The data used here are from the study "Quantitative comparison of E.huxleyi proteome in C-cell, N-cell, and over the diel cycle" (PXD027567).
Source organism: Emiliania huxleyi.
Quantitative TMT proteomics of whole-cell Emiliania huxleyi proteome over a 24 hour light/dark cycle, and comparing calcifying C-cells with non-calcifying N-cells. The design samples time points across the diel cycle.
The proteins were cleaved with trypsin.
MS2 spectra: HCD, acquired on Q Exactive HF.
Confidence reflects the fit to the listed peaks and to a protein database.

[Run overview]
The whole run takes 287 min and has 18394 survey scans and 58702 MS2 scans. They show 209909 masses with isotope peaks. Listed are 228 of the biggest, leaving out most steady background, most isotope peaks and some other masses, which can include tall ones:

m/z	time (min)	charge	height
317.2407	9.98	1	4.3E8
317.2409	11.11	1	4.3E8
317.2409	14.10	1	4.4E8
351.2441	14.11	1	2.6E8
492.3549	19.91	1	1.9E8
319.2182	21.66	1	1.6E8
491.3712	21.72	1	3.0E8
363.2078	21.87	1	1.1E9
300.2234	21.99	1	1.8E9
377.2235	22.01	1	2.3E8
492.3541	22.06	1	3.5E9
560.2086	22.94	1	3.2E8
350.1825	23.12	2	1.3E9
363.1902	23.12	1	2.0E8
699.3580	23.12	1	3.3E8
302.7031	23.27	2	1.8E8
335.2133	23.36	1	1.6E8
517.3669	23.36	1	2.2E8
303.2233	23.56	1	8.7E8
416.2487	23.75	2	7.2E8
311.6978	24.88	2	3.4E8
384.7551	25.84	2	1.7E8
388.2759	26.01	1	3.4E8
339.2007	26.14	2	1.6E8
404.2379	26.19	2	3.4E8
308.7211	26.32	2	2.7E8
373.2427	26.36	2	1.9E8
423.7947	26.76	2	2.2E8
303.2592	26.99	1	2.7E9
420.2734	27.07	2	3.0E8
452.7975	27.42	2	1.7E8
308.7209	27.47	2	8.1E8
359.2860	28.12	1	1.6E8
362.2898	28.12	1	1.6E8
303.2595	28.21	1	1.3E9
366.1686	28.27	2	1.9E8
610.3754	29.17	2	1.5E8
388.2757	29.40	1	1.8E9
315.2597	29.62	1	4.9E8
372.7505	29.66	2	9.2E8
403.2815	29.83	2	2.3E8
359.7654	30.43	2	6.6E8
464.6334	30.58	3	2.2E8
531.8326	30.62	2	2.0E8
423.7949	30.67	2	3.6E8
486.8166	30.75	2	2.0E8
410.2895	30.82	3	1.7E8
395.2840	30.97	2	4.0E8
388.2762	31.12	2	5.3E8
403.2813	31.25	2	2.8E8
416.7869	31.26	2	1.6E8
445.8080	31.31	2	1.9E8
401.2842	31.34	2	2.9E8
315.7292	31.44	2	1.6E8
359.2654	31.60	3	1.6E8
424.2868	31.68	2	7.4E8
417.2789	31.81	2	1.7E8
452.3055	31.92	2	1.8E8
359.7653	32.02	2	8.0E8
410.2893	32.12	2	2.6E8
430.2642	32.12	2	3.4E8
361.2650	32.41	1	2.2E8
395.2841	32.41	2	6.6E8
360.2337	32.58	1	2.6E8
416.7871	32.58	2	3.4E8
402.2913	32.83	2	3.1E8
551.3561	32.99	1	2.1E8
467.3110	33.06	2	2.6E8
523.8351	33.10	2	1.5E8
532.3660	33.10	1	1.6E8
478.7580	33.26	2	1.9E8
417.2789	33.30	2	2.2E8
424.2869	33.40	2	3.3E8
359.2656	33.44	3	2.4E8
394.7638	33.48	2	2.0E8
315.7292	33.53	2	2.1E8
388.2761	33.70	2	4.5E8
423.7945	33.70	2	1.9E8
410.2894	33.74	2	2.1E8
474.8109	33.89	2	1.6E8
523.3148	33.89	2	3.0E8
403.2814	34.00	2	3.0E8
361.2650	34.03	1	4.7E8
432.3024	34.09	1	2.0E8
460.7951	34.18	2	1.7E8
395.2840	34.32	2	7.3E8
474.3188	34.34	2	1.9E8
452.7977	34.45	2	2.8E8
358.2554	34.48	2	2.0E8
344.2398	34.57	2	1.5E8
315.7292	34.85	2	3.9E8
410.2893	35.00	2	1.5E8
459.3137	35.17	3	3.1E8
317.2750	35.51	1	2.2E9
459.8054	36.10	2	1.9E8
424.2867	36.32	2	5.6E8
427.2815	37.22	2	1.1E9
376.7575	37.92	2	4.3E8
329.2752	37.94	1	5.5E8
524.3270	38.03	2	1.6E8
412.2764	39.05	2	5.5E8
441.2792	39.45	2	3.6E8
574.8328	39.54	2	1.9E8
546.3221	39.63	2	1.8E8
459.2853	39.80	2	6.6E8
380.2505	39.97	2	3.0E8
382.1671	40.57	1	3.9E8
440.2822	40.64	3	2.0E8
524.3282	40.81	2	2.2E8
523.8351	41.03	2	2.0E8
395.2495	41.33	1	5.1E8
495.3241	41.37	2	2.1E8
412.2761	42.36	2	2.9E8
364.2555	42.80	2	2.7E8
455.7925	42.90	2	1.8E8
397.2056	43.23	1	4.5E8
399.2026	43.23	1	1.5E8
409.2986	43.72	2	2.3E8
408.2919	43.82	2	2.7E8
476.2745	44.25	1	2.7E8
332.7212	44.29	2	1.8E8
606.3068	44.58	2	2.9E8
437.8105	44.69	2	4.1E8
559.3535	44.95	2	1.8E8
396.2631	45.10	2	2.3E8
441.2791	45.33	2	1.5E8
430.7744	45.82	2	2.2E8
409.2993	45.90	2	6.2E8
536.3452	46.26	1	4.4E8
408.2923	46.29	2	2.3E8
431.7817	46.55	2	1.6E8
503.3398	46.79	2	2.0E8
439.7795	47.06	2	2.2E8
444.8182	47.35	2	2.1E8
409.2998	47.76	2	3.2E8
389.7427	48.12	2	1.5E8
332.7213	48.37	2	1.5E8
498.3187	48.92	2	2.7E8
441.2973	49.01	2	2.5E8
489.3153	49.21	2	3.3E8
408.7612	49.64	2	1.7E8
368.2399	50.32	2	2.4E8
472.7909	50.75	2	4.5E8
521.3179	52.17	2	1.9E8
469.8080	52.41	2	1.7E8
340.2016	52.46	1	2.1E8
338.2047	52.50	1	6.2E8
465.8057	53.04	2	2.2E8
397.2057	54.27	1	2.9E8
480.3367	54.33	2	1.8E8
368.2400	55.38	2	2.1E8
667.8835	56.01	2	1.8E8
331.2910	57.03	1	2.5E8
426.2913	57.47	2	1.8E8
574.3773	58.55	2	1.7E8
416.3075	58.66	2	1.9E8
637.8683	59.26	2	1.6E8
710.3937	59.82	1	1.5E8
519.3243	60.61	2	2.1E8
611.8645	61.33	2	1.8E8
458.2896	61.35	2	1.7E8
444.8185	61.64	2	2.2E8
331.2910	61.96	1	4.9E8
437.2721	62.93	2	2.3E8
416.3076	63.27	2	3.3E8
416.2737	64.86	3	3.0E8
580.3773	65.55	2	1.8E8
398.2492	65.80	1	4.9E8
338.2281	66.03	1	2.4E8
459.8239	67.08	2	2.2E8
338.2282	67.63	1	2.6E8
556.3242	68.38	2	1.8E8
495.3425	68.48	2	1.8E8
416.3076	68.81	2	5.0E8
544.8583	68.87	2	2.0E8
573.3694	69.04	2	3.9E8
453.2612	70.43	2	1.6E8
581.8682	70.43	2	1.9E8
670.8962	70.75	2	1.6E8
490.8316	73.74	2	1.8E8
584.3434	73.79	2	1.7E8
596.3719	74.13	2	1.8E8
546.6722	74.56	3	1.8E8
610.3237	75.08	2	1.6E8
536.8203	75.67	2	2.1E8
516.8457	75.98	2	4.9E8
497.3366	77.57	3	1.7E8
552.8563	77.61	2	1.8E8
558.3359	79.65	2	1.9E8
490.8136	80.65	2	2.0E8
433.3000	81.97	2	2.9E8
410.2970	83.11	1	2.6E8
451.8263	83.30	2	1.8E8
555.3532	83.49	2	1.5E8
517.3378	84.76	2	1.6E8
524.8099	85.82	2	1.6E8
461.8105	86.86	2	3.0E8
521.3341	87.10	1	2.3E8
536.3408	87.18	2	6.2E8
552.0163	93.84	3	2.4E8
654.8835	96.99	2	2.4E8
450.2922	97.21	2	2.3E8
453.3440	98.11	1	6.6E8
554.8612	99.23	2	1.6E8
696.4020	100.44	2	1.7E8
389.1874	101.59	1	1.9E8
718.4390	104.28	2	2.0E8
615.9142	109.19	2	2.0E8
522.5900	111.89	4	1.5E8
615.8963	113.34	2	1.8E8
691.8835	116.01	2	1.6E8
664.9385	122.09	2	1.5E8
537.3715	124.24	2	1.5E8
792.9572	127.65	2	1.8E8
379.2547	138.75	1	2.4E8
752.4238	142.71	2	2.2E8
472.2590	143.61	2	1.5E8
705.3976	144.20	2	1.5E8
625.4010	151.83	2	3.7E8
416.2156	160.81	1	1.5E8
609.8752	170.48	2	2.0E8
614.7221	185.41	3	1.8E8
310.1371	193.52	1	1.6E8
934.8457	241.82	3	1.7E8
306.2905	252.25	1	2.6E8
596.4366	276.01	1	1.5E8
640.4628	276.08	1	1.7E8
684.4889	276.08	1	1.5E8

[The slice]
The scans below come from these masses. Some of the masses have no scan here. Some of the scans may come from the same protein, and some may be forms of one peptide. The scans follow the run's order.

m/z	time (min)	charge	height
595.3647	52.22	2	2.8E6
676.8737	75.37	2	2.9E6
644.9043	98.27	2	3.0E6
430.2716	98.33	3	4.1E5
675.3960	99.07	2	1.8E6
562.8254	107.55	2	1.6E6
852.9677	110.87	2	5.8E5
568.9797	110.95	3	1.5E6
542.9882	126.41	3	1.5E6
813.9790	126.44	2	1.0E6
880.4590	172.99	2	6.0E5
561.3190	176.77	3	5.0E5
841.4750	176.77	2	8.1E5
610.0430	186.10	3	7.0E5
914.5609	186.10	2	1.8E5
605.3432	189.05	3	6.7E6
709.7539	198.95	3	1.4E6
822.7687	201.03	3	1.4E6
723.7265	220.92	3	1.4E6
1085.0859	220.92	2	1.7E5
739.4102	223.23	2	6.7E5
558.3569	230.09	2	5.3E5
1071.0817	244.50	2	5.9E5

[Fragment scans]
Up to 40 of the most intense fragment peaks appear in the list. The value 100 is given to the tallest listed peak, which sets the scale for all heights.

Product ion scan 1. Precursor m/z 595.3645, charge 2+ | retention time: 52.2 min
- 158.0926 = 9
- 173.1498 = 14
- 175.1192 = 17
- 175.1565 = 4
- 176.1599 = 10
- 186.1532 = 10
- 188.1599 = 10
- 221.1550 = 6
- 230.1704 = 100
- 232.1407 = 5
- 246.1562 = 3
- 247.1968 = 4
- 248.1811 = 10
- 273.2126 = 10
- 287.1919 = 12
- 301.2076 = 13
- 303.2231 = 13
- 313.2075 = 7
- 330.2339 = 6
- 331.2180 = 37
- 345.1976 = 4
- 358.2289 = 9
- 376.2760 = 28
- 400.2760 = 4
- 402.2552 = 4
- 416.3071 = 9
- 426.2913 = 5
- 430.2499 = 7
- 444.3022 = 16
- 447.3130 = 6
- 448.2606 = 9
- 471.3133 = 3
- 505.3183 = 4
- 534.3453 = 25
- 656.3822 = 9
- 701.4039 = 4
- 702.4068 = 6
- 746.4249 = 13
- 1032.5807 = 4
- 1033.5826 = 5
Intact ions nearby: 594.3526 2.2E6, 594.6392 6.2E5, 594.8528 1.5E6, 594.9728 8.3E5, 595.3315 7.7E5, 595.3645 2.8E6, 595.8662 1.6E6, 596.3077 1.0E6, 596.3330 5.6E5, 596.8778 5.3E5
Fragment matches:
* 230.1704 = whole tag
* 303.2231 = a1
* 331.2180 = b1
* 376.2760 = y1
* 416.3071 = a2
* 426.2913 = b2-18
* 444.3022 = b2
* 447.3130 = y2
* 534.3453 = y3
* 656.3822 = b4
* 746.4249 = y5
ID: [TMT6plex]-TLPDSAK[TMT6plex] (almost certain, 99%)
Source protein: very-long-chain (3R)-3-hydroxyacyl-CoA dehydratase (EHUX00137_LOCUS19850, A0A7S3SFF9)

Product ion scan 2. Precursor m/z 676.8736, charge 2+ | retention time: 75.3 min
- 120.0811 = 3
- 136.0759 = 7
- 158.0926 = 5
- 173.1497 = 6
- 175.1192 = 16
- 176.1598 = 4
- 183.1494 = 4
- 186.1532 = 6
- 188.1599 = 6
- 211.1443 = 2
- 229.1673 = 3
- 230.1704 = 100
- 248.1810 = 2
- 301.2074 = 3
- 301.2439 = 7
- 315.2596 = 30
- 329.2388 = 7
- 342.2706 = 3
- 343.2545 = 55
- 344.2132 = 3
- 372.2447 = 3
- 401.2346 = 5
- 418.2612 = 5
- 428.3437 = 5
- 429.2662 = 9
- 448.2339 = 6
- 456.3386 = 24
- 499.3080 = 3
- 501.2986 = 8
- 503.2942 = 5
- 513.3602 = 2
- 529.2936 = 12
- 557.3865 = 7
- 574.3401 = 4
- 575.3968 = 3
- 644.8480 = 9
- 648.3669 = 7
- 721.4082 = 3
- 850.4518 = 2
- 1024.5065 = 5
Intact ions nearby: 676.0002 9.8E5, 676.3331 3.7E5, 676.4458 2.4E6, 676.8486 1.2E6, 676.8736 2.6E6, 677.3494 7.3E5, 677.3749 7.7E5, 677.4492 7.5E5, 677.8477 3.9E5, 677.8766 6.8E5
Fragment matches:
* 120.0811 = imm F
* 158.0926 = y1-17
* 175.1192 = y1
* 230.1704 = whole tag
* 301.2439 = a1
* 329.2388 = b1
* 503.2942 = y5
* 574.3401 = b4
* 721.4082 = b5
* 850.4518 = b6
* 1024.5065 = y10
ID: [TMT6plex]-VTGSFETGAVR (highly likely, 90%)
Source protein: very-long-chain (3R)-3-hydroxyacyl-CoA dehydratase (EHUX00137_LOCUS19850, A0A7S3SFF9)

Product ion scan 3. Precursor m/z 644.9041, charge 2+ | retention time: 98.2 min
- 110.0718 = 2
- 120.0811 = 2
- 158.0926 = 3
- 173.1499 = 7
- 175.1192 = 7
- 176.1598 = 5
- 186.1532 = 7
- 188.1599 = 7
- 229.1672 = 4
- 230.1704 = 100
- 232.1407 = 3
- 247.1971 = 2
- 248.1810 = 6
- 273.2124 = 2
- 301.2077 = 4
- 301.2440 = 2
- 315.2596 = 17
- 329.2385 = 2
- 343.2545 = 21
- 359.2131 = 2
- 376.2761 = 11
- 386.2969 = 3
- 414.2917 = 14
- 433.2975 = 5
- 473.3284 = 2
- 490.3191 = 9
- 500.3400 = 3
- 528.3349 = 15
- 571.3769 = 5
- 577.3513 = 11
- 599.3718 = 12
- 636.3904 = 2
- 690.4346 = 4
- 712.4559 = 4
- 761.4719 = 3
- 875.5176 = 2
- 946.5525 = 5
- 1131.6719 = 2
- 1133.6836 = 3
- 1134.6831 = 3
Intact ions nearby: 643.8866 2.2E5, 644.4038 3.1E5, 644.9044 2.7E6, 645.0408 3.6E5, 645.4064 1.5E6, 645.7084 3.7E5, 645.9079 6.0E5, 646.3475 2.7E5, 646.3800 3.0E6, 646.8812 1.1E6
Fragment matches:
* 230.1704 = whole tag
* 315.2596 = a1
* 343.2545 = b1
* 376.2761 = y1
* 386.2969 = a2
* 414.2917 = b2
* 433.2975 = y2
* 490.3191 = y3
* 500.3400 = a3
* 528.3349 = b3
* 571.3769 = a4
* 577.3513 = y4
* 599.3718 = b4
* 636.3904 = p-17^2+
* 690.4346 = y5
* 712.4559 = b5
* 761.4719 = y6
* 875.5176 = y7
* 946.5525 = y8
ID: [TMT6plex]-LANALSGGK[TMT6plex] (almost certain, 99%)
Source protein: very-long-chain (3R)-3-hydroxyacyl-CoA dehydratase (EHUX00137_LOCUS19850, A0A7S3SFF9)

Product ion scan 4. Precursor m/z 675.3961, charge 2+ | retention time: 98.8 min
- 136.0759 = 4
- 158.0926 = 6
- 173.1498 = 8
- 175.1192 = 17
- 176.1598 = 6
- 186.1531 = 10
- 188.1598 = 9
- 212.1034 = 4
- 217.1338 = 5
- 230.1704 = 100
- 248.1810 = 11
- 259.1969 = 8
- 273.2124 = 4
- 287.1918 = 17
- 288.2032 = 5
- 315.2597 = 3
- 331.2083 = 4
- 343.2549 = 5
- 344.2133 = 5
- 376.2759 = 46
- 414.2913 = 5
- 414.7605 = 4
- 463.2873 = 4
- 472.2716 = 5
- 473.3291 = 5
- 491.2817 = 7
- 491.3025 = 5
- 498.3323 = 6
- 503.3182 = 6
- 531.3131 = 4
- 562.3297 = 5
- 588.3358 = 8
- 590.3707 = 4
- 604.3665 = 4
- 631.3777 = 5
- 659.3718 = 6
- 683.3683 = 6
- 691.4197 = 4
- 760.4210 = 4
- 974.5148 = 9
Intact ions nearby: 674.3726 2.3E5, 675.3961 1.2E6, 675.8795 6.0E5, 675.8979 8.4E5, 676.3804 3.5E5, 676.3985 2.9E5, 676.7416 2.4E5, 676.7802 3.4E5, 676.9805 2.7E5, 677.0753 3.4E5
Fragment matches:
* 230.1704 = whole tag
* 259.1969 = a1
* 287.1918 = b1
* 376.2759 = y1
* 491.3025 = y2
* 503.3182 = a3
* 531.3131 = b3
* 588.3358 = b4
* 590.3707 = y3
* 631.3777 = a5
* 659.3718 = b5
* 691.4197 = y4
* 760.4210 = b6
* 974.5148 = b8
ID: [TMT6plex]-GPFGATVDK[TMT6plex] (almost certain, 99%)
Source protein: very-long-chain (3R)-3-hydroxyacyl-CoA dehydratase (EHUX00137_LOCUS19850, A0A7S3SFF9)

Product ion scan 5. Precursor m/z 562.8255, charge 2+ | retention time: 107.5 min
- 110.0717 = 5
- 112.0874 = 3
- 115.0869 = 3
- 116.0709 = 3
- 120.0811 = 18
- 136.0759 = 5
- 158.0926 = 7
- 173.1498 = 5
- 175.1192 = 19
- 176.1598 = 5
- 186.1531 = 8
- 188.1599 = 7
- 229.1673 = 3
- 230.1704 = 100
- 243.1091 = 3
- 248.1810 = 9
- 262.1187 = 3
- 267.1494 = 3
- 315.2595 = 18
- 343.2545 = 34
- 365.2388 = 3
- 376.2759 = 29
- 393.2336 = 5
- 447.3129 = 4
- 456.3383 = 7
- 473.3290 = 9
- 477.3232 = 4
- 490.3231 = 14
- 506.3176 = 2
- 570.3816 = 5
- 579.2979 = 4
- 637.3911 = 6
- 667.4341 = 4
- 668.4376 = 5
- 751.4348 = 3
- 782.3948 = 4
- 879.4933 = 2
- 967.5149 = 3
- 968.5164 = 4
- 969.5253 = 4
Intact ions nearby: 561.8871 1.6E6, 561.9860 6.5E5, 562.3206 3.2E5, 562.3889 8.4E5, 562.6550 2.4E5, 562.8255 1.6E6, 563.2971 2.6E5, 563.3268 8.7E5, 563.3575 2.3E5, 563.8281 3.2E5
Fragment matches:
* 112.0874 = imm R-17
* 120.0811 = imm F
* 158.0926 = y1-17
* 175.1192 = y1
* 230.1704 = whole tag
* 315.2595 = a1
* 343.2545 = b1
* 490.3231 = b2
* 637.3911 = b3
* 751.4348 = b4
* 782.3948 = y6
* 879.4933 = b5
ID: [TMT6plex]-IFFNQAR (almost certain, 98%)
Source protein: methylcrotonoyl-CoA carboxylase (EHUX00137_LOCUS625, A0A7S3RDX4)

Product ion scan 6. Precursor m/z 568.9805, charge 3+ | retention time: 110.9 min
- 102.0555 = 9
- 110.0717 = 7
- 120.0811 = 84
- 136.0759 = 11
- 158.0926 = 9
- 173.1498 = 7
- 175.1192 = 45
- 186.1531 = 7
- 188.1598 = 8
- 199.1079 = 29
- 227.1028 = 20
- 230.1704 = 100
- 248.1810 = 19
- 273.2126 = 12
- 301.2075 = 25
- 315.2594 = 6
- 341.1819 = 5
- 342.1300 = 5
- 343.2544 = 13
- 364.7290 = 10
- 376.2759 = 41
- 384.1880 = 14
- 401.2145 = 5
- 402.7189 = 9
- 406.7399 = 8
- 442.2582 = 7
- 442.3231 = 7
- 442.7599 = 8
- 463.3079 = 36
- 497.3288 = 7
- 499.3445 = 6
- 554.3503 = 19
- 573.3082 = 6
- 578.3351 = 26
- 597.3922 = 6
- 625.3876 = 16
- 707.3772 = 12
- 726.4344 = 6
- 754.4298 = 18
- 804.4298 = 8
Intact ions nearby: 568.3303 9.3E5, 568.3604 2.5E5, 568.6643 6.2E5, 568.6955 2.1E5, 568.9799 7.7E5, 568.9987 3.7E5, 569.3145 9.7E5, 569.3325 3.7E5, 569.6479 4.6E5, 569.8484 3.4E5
Fragment matches:
* 102.0555 = imm E
* 120.0811 = imm F
* 199.1079 = internal-PE-28
* 227.1028 = internal-PE
* 230.1704 = whole tag
* 273.2126 = a1
* 301.2075 = b1
* 342.1300 = internal-PED
* 376.2759 = y1
* 402.7189 = y5^2+
* 463.3079 = y2
* 497.3288 = b3
* 554.3503 = b4
* 578.3351 = y3
* 597.3922 = a5
* 625.3876 = b5
* 707.3772 = y4
* 726.4344 = a6
* 754.4298 = b6
* 804.4298 = y5
ID: [TMT6plex]-APVGAEFPEDSK[TMT6plex] (almost certain, 99%)
Source protein: very-long-chain (3R)-3-hydroxyacyl-CoA dehydratase (EHUX00137_LOCUS19850, A0A7S3SFF9)

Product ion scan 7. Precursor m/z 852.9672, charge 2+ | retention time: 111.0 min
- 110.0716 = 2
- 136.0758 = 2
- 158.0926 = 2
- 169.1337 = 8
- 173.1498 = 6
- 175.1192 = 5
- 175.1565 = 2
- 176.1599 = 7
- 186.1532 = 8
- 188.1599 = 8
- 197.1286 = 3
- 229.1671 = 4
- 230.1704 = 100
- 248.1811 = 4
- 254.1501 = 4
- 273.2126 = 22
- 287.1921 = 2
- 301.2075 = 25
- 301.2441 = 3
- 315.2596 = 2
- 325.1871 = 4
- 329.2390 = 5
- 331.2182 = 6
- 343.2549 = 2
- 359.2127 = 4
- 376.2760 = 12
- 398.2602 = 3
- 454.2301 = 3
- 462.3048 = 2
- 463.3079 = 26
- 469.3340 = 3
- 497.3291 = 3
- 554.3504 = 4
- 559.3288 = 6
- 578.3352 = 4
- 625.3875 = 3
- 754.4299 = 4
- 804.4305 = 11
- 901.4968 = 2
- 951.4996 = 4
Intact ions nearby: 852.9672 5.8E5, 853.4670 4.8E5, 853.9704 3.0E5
Same neutral mass as scan 6, at another charge and at about the same time. Recurring here: that scan's b3, b4, b5, b6, y1, y2, y3 and y5.
Fragment matches:
* 230.1704 = whole tag
* 254.1501 = internal-PVG
* 273.2126 = a1
* 301.2075 = b1
* 325.1871 = internal-PVGA
* 376.2760 = y1
* 398.2602 = b2
* 454.2301 = internal-PVGAE
* 463.3079 = y2
* 469.3340 = a3
* 497.3291 = b3
* 554.3504 = b4
* 578.3352 = y3
* 625.3875 = b5
* 754.4299 = b6
* 804.4305 = y5
* 901.4968 = b7
* 951.4996 = y6
ID: [TMT6plex]-APVGAEFPEDSK[TMT6plex] (almost certain, 99%)
Source protein: very-long-chain (3R)-3-hydroxyacyl-CoA dehydratase (EHUX00137_LOCUS19850, A0A7S3SFF9)

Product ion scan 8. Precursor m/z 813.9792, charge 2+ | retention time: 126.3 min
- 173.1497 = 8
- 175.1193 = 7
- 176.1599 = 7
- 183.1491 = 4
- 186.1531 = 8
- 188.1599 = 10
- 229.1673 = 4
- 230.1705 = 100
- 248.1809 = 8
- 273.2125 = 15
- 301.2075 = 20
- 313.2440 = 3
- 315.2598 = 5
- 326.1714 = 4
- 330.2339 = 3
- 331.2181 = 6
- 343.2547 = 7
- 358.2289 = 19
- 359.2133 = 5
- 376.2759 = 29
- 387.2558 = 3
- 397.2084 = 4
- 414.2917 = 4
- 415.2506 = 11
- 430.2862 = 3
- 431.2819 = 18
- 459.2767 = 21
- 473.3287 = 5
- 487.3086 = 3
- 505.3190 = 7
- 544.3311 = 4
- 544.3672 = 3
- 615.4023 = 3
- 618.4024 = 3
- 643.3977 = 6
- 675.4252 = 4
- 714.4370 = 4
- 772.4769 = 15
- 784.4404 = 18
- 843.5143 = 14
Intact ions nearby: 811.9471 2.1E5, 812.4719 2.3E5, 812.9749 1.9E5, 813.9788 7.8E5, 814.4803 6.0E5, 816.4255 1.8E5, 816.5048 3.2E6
Fragment matches:
* 230.1705 = whole tag
* 273.2125 = a1
* 301.2075 = b1
* 326.1714 = internal-PLD
* 330.2339 = a2
* 358.2289 = b2
* 376.2759 = y1
* 397.2084 = internal-PLDA
* 431.2819 = a3
* 459.2767 = b3
* 487.3086 = y2-18
* 505.3190 = y2
* 618.4024 = y3
* 675.4252 = y4
* 772.4769 = y5
* 784.4404 = b6
* 843.5143 = y6
ID: [TMT6plex]-AGTPLDAPGLEK[TMT6plex] (almost certain, 99%)
Source protein: methylcrotonoyl-CoA carboxylase (EHUX00137_LOCUS625, A0A7S3RDX4)

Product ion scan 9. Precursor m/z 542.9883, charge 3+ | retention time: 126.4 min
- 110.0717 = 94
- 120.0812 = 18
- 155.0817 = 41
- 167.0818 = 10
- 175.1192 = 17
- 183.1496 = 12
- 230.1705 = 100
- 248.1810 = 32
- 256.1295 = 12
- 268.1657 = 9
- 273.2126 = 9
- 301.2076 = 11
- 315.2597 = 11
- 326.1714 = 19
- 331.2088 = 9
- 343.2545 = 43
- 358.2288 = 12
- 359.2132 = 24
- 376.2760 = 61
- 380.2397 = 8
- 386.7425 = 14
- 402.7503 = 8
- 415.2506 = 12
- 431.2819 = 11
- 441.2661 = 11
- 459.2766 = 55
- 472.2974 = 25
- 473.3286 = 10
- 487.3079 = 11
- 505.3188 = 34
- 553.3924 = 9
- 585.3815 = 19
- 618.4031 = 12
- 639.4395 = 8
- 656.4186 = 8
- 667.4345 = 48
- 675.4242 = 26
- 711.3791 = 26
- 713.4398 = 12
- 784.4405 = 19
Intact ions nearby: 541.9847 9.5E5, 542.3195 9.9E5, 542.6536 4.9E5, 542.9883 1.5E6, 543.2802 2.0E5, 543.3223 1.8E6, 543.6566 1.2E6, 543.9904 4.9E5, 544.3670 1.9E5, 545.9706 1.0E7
The same neutral mass as scan 8, in a different charge state and at about the same time. Shared peaks include that scan's b1, b2, b3, b6, y1, y2, y3 and y4.
Fragment matches:
* 230.1705 = whole tag
* 256.1295 = internal-GTP
* 268.1657 = internal-PGL
* 273.2126 = a1
* 301.2076 = b1
* 326.1714 = internal-PLD
* 358.2288 = b2
* 376.2760 = y1
* 386.7425 = y5^2+
* 431.2819 = a3
* 441.2661 = b3-18
* 459.2766 = b3
* 487.3079 = y2-18
* 505.3188 = y2
* 618.4031 = y3
* 675.4242 = y4
* 784.4405 = b6
ID: [TMT6plex]-AGTPLDAPGLEK[TMT6plex] (almost certain, 99%)
Source protein: methylcrotonoyl-CoA carboxylase (EHUX00137_LOCUS625, A0A7S3RDX4)

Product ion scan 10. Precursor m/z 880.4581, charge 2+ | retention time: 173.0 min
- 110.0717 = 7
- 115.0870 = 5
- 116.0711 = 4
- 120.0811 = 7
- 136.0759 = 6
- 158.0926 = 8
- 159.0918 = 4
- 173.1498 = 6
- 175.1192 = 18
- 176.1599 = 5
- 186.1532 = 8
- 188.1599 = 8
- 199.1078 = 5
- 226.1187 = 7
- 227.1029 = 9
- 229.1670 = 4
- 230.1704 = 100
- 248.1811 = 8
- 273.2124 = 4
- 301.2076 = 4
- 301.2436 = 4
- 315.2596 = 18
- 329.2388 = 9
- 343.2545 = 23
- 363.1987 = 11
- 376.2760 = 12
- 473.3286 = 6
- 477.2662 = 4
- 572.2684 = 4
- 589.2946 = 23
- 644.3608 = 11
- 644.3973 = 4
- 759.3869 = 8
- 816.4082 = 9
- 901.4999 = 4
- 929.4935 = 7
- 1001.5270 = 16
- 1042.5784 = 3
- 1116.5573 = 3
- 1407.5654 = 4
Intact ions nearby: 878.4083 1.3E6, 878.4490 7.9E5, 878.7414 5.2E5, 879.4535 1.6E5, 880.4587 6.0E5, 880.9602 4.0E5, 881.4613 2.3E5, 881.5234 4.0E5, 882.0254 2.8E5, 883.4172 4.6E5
Fragment matches:
* 158.0926 = y1-17
* 159.0918 = imm W
* 175.1192 = y1
* 199.1078 = internal-EP-28
* 227.1029 = internal-EP
* 230.1704 = whole tag
* 315.2596 = a1
* 343.2545 = b1
* 363.1987 = y3
* 572.2684 = y5-17
* 589.2946 = y5
* 644.3608 = b3
* 759.3869 = b4
* 816.4082 = b5
* 901.4999 = a6
* 929.4935 = b6
* 1001.5270 = y9
* 1042.5784 = b7
* 1116.5573 = y10
ID: [TMT6plex]-LWDDGIIEPESTR (almost certain, 99%)
Source protein: methylcrotonoyl-CoA carboxylase (EHUX00137_LOCUS625, A0A7S3RDX4)

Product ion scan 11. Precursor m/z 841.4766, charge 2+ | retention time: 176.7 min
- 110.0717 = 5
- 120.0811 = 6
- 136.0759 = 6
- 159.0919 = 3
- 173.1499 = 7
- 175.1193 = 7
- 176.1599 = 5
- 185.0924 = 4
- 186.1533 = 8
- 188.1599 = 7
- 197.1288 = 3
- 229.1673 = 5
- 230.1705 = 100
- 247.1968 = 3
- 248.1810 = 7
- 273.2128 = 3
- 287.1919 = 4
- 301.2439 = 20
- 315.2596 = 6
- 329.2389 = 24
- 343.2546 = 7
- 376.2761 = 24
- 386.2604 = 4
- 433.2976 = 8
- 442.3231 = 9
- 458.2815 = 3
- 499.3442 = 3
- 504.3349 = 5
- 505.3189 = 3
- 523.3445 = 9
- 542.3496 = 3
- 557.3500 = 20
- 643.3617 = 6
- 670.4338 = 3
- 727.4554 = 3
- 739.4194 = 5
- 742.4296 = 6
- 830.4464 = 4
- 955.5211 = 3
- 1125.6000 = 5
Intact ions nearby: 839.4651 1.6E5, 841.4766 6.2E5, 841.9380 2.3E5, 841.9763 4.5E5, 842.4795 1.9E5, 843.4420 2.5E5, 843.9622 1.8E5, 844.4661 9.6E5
Fragment matches:
* 120.0811 = imm F
* 230.1705 = whole tag
* 301.2439 = a1
* 329.2389 = b1
* 376.2761 = y1
* 442.3231 = b2
* 523.3445 = y2
* 557.3500 = b3
* 739.4194 = y4
* 830.4464 = b6
* 1125.6000 = y8
ID: [TMT6plex]-VLDGSELSEFK[TMT6plex] (almost certain, 99%)
Source protein: methylcrotonoyl-CoA carboxylase (EHUX00137_LOCUS625, A0A7S3RDX4)

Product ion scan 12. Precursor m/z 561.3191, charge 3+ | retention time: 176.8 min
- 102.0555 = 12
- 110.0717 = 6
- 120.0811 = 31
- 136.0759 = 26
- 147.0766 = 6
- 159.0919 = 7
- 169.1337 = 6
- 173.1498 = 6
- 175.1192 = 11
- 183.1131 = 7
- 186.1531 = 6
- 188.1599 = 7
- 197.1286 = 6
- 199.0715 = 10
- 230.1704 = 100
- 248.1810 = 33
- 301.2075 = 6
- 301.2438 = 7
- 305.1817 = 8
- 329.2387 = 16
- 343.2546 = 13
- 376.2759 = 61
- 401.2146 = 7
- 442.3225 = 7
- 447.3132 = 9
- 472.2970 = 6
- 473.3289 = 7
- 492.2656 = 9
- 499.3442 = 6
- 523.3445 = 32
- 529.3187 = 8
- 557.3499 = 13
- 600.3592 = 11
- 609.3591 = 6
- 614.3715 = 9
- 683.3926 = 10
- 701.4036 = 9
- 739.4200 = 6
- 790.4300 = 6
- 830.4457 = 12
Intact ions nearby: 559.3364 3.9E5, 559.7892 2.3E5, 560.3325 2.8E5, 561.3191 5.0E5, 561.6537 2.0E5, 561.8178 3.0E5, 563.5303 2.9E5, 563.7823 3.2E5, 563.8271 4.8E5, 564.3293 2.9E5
Same neutral mass as scan 11, in a different charge state and at about the same time. Shared peaks include that scan's b1, b2, b3, b6, y1, y2 and y4.
Fragment matches:
* 102.0555 = imm E
* 120.0811 = imm F
* 230.1704 = whole tag
* 301.2438 = a1
* 329.2387 = b1
* 376.2759 = y1
* 442.3225 = b2
* 523.3445 = y2
* 557.3499 = b3
* 614.3715 = b4
* 683.3926 = b5-18
* 701.4036 = b5
* 739.4200 = y4
* 830.4457 = b6
ID: [TMT6plex]-VLDGSELSEFK[TMT6plex] (almost certain, 99%)
Source protein: methylcrotonoyl-CoA carboxylase (EHUX00137_LOCUS625, A0A7S3RDX4)

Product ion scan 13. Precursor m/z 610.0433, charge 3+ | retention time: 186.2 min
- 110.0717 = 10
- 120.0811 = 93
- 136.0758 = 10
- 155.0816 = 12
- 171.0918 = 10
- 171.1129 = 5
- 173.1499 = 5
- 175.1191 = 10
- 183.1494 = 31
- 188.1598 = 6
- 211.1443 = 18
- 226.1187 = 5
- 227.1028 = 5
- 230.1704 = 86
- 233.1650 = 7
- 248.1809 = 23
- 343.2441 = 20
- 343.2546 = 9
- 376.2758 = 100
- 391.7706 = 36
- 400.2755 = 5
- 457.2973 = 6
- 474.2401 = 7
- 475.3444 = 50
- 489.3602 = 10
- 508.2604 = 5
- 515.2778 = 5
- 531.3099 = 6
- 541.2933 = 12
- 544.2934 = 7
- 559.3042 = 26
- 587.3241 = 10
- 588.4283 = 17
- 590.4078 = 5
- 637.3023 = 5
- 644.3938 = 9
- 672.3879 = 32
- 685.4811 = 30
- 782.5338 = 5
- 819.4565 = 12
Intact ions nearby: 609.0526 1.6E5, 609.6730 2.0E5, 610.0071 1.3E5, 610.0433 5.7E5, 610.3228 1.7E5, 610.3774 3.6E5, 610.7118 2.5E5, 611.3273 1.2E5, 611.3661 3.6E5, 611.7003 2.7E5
Fragment matches:
* 120.0811 = imm F
* 155.0816 = internal-GP
* 171.1129 = internal-LG
* 183.1494 = internal-PL-28
* 211.1443 = internal-PL
* 230.1704 = whole tag
* 343.2441 = y4^2+
* 376.2758 = y1
* 391.7706 = y5^2+
* 475.3444 = y2
* 531.3099 = a4
* 541.2933 = b4-18
* 559.3042 = b4
* 588.4283 = y3
* 644.3938 = a5
* 672.3879 = b5
* 685.4811 = y4
* 782.5338 = y5
* 819.4565 = b6
ID: [TMT6plex]-GNGTIFLGGPPLVK[TMT6plex] (almost certain, 99%)
Source protein: methylcrotonoyl-CoA carboxylase (EHUX00137_LOCUS625, A0A7S3RDX4)

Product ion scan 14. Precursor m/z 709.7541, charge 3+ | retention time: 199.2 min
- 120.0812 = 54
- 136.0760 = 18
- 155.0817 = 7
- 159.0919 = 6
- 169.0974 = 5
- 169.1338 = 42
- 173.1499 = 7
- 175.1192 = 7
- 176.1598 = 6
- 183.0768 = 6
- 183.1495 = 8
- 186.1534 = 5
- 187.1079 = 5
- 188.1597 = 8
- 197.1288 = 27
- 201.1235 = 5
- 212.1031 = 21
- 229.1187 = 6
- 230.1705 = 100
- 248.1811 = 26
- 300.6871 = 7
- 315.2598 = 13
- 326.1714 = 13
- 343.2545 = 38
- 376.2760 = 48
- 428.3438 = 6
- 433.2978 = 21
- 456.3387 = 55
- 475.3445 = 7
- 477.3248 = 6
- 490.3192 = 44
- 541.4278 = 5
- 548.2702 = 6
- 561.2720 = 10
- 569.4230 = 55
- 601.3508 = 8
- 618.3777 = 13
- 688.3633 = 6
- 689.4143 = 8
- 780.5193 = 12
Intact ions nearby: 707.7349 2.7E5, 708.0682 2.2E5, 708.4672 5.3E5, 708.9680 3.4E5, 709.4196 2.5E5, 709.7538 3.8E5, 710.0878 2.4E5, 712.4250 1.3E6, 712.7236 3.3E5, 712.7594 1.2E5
Fragment matches:
* 120.0812 = imm F
* 169.0974 = internal-AP
* 169.1338 = internal-PV-28
* 197.1288 = internal-PV
* 201.1235 = internal-VE-28
* 212.1031 = internal-PN
* 229.1187 = internal-VE
* 230.1705 = whole tag
* 315.2598 = a1
* 326.1714 = internal-PVE
* 343.2545 = b1
* 376.2760 = y1
* 428.3438 = a2
* 433.2978 = y2
* 456.3387 = b2
* 490.3192 = y3
* 541.4278 = a3
* 569.4230 = b3
* 601.3508 = y4-17
* 618.3777 = y4
* 689.4143 = y5
* 780.5193 = b5
ID: [TMT6plex]-LLIPNFNAPVEAQGGK[TMT6plex] with an M+1 precursor (almost certain, 99%)
Source protein: very-long-chain (3R)-3-hydroxyacyl-CoA dehydratase (EHUX00137_LOCUS19850, A0A7S3SFF9)

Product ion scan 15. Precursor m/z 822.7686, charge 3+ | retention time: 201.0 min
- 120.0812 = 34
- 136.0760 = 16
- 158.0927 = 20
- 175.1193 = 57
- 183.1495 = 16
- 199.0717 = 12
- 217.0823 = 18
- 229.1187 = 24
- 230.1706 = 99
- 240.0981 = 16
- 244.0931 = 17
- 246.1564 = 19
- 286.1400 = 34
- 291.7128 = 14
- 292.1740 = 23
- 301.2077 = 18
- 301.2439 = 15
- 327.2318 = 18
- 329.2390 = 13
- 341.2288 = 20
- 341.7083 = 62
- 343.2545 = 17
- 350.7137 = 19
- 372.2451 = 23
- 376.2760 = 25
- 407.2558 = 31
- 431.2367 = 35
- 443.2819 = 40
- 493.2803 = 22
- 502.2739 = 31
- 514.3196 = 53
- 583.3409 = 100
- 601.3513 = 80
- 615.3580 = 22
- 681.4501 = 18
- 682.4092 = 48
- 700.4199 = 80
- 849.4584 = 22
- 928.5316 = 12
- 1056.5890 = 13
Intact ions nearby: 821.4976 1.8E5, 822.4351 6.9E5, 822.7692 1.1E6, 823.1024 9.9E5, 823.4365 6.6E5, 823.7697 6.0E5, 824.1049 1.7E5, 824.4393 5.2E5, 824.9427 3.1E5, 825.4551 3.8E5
Fragment matches:
* 120.0812 = imm F
* 158.0927 = y1-17
* 175.1193 = y1
* 199.0717 = internal-DT-18
* 217.0823 = internal-DT
* 229.1187 = internal-LD
* 230.1706 = whole tag
* 244.0931 = internal-DGA
* 246.1564 = y2
* 286.1400 = internal-LDG
* 301.2077 = b1
* 372.2451 = b2
* 431.2367 = y4
* 443.2819 = b3
* 502.2739 = y5
* 514.3196 = b4
* 583.3409 = b5-18
* 601.3513 = b5
* 615.3580 = y6
* 682.4092 = b6-18
* 700.4199 = b6
* 849.4584 = y8
* 928.5316 = b8
* 1056.5890 = b10
ID: [TMT6plex]-AAAASVLDGAVDTSSASFLANAAR with an M+1 precursor (almost certain, 99%)
Source protein: methylcrotonoyl-CoA carboxylase (EHUX00137_LOCUS625, A0A7S3RDX4)

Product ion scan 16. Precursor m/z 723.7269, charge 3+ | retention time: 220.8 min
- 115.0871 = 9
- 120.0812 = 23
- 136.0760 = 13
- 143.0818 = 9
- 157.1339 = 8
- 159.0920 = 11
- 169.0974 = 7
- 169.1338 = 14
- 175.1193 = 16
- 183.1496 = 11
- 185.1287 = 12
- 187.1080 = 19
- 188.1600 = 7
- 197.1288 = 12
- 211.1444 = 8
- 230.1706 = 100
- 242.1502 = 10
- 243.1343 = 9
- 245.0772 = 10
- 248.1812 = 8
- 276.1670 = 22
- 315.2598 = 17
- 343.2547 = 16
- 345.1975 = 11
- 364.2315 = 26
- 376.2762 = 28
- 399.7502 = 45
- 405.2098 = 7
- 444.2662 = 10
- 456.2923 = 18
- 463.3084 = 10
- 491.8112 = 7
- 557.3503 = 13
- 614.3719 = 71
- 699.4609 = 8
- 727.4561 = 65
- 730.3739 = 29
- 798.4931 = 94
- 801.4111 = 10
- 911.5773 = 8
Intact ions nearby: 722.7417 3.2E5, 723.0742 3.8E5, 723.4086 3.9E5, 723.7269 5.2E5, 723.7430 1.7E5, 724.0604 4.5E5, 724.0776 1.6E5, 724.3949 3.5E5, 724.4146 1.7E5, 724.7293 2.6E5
Fragment matches:
* 115.0871 = internal-AA-28
* 143.0818 = internal-AA
* 157.1339 = internal-LA-28
* 169.0974 = internal-AP
* 169.1338 = internal-PV-28
* 175.1193 = y1
* 185.1287 = internal-LA
* 197.1288 = internal-PV
* 230.1706 = whole tag
* 242.1502 = internal-GLA
* 245.0772 = internal-DE
* 276.1670 = y2
* 345.1975 = b1
* 405.2098 = y3
* 444.2662 = b2
* 557.3503 = b3
* 614.3719 = b4
* 699.4609 = a5
* 727.4561 = b5
* 730.3739 = y6
* 798.4931 = b6
* 801.4111 = y7
* 911.5773 = b7
ID: [TMT6plex]-DVLGLALAAADEAPVEETR (almost certain, 99%)
Source protein: methylcrotonoyl-CoA carboxylase (EHUX00137_LOCUS625, A0A7S3RDX4)

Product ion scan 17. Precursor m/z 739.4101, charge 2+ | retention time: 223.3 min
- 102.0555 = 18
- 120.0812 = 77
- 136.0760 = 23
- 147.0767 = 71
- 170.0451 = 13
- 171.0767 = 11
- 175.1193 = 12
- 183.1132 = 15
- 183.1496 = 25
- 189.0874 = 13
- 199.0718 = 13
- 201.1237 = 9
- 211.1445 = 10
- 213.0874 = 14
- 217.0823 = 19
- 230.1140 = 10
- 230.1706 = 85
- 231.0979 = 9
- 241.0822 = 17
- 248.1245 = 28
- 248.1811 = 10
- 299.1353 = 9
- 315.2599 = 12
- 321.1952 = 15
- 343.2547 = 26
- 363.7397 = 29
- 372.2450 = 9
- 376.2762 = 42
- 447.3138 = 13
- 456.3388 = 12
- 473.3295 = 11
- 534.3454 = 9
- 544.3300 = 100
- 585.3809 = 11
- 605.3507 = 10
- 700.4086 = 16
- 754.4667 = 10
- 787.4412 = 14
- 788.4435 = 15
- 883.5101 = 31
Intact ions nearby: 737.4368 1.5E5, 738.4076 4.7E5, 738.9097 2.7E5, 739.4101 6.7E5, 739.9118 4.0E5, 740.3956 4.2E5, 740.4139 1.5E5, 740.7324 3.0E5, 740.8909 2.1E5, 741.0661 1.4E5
Fragment matches:
* 102.0555 = imm E
* 120.0812 = imm F
* 147.0767 = y1
* 171.0767 = internal-ST-18
* 183.1496 = internal-PI-28
* 189.0874 = internal-ST
* 211.1445 = internal-PI
* 230.1140 = y2-18
* 230.1706 = whole tag
* 231.0979 = y2-17
* 248.1245 = y2
* 299.1353 = internal-SNP
* 315.2599 = a1
* 343.2547 = b1
* 544.3300 = b3
* 754.4667 = b5
* 883.5101 = b6
ID: [TMT6plex]-LSNPIELFSTQ (almost certain, 99%)
Source protein: very-long-chain (3R)-3-hydroxyacyl-CoA dehydratase (EHUX00137_LOCUS19850, A0A7S3SFF9)

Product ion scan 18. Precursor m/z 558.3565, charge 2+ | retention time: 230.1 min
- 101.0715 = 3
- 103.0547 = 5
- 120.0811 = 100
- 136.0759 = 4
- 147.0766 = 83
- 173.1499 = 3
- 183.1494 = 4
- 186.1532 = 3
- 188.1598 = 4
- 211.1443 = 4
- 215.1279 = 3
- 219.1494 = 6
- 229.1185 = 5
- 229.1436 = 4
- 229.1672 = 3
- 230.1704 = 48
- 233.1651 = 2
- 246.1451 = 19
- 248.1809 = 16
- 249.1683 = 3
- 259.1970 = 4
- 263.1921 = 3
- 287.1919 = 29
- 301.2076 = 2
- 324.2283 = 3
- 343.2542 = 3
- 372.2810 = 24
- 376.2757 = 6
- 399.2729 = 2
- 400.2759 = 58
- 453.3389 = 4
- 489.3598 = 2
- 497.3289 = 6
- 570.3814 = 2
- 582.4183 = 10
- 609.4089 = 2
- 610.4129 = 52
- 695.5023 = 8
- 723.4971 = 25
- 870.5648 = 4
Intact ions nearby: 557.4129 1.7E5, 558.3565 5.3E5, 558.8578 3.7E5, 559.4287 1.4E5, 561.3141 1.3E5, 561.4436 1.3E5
Fragment matches:
* 101.0715 = imm Q
* 120.0811 = imm F
* 147.0766 = y1
* 183.1494 = internal-IP-28
* 211.1443 = internal-IP
* 229.1185 = y2-17
* 230.1704 = whole tag
* 246.1451 = y2
* 259.1970 = a1
* 287.1919 = b1
* 324.2283 = internal-IPL
* 372.2810 = a2
* 400.2759 = b2
* 497.3289 = b3
* 582.4183 = a4
* 610.4129 = b4
* 695.5023 = a5
* 723.4971 = b5
* 870.5648 = b6
ID: [TMT6plex]-GIPLLFVQ (almost certain, 99%)
Source protein: methylcrotonoyl-CoA carboxylase (EHUX00137_LOCUS625, A0A7S3RDX4)

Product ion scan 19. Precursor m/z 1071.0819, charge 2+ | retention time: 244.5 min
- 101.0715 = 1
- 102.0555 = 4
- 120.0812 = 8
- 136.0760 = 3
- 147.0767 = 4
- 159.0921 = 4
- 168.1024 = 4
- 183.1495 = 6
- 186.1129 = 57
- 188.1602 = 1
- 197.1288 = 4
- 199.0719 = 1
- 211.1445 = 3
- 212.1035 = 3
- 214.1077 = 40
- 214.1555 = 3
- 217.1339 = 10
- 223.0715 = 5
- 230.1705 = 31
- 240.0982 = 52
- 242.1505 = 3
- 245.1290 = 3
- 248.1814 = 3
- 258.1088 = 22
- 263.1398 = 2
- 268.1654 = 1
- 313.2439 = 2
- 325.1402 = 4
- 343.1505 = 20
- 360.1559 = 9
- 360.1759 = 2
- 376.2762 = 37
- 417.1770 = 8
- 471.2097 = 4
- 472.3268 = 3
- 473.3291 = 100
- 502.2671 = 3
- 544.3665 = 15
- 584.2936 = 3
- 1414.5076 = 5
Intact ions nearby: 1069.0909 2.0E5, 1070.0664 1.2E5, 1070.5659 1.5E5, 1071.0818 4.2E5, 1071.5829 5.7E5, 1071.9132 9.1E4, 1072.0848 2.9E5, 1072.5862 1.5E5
Fragment matches: none
ID: unassigned

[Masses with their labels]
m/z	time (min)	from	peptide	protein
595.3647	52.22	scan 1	[TMT6plex]-TLPDSAK[TMT6plex]	very-long-chain (3R)-3-hydroxyacyl-CoA dehydratase (A0A7S3SFF9)
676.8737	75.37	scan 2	[TMT6plex]-VTGSFETGAVR	very-long-chain (3R)-3-hydroxyacyl-CoA dehydratase (A0A7S3SFF9)
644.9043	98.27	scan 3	[TMT6plex]-LANALSGGK[TMT6plex]	very-long-chain (3R)-3-hydroxyacyl-CoA dehydratase (A0A7S3SFF9)
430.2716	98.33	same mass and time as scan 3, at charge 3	[TMT6plex]-LANALSGGK[TMT6plex]	very-long-chain (3R)-3-hydroxyacyl-CoA dehydratase (A0A7S3SFF9)
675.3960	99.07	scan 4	[TMT6plex]-GPFGATVDK[TMT6plex]	very-long-chain (3R)-3-hydroxyacyl-CoA dehydratase (A0A7S3SFF9)
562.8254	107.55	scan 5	[TMT6plex]-IFFNQAR	methylcrotonoyl-CoA carboxylase (A0A7S3RDX4)
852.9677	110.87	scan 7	[TMT6plex]-APVGAEFPEDSK[TMT6plex]	very-long-chain (3R)-3-hydroxyacyl-CoA dehydratase (A0A7S3SFF9)
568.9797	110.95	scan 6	[TMT6plex]-APVGAEFPEDSK[TMT6plex]	very-long-chain (3R)-3-hydroxyacyl-CoA dehydratase (A0A7S3SFF9)
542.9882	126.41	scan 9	[TMT6plex]-AGTPLDAPGLEK[TMT6plex]	methylcrotonoyl-CoA carboxylase (A0A7S3RDX4)
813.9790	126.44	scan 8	[TMT6plex]-AGTPLDAPGLEK[TMT6plex]	methylcrotonoyl-CoA carboxylase (A0A7S3RDX4)
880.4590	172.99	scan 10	[TMT6plex]-LWDDGIIEPESTR	methylcrotonoyl-CoA carboxylase (A0A7S3RDX4)
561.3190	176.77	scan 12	[TMT6plex]-VLDGSELSEFK[TMT6plex]	methylcrotonoyl-CoA carboxylase (A0A7S3RDX4)
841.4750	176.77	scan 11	[TMT6plex]-VLDGSELSEFK[TMT6plex]	methylcrotonoyl-CoA carboxylase (A0A7S3RDX4)
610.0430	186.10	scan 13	[TMT6plex]-GNGTIFLGGPPLVK[TMT6plex]	methylcrotonoyl-CoA carboxylase (A0A7S3RDX4)
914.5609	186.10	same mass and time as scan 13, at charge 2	[TMT6plex]-GNGTIFLGGPPLVK[TMT6plex]	methylcrotonoyl-CoA carboxylase (A0A7S3RDX4)
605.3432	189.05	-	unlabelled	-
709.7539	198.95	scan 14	[TMT6plex]-LLIPNFNAPVEAQGGK[TMT6plex] with an M+1 precursor	very-long-chain (3R)-3-hydroxyacyl-CoA dehydratase (A0A7S3SFF9)
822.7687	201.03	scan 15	[TMT6plex]-AAAASVLDGAVDTSSASFLANAAR with an M+1 precursor	methylcrotonoyl-CoA carboxylase (A0A7S3RDX4)
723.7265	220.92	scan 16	[TMT6plex]-DVLGLALAAADEAPVEETR	methylcrotonoyl-CoA carboxylase (A0A7S3RDX4)
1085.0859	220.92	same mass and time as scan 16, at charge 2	[TMT6plex]-DVLGLALAAADEAPVEETR	methylcrotonoyl-CoA carboxylase (A0A7S3RDX4)
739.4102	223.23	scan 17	[TMT6plex]-LSNPIELFSTQ	very-long-chain (3R)-3-hydroxyacyl-CoA dehydratase (A0A7S3SFF9)
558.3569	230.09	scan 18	[TMT6plex]-GIPLLFVQ	methylcrotonoyl-CoA carboxylase (A0A7S3RDX4)
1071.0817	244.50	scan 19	unlabelled	-

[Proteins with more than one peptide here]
- Scans 1, 2, 3, 4, 6, 7, 14 and 17: 7 peptides of very-long-chain (3R)-3-hydroxyacyl-CoA dehydratase (EHUX00137_LOCUS19850, A0A7S3SFF9). These scans cover residues 218-229, 315-334, 511-517, 590-614 and 719-729 of its 776 residues.
- Scans 5, 8, 9, 10, 11, 12, 13, 15, 16 and 18: 8 peptides of methylcrotonoyl-CoA carboxylase (EHUX00137_LOCUS625, A0A7S3RDX4). These scans cover residues 35-58, 204-210, 245-258, 348-358, 405-412, 503-514 and 536-567 of its 573 residues.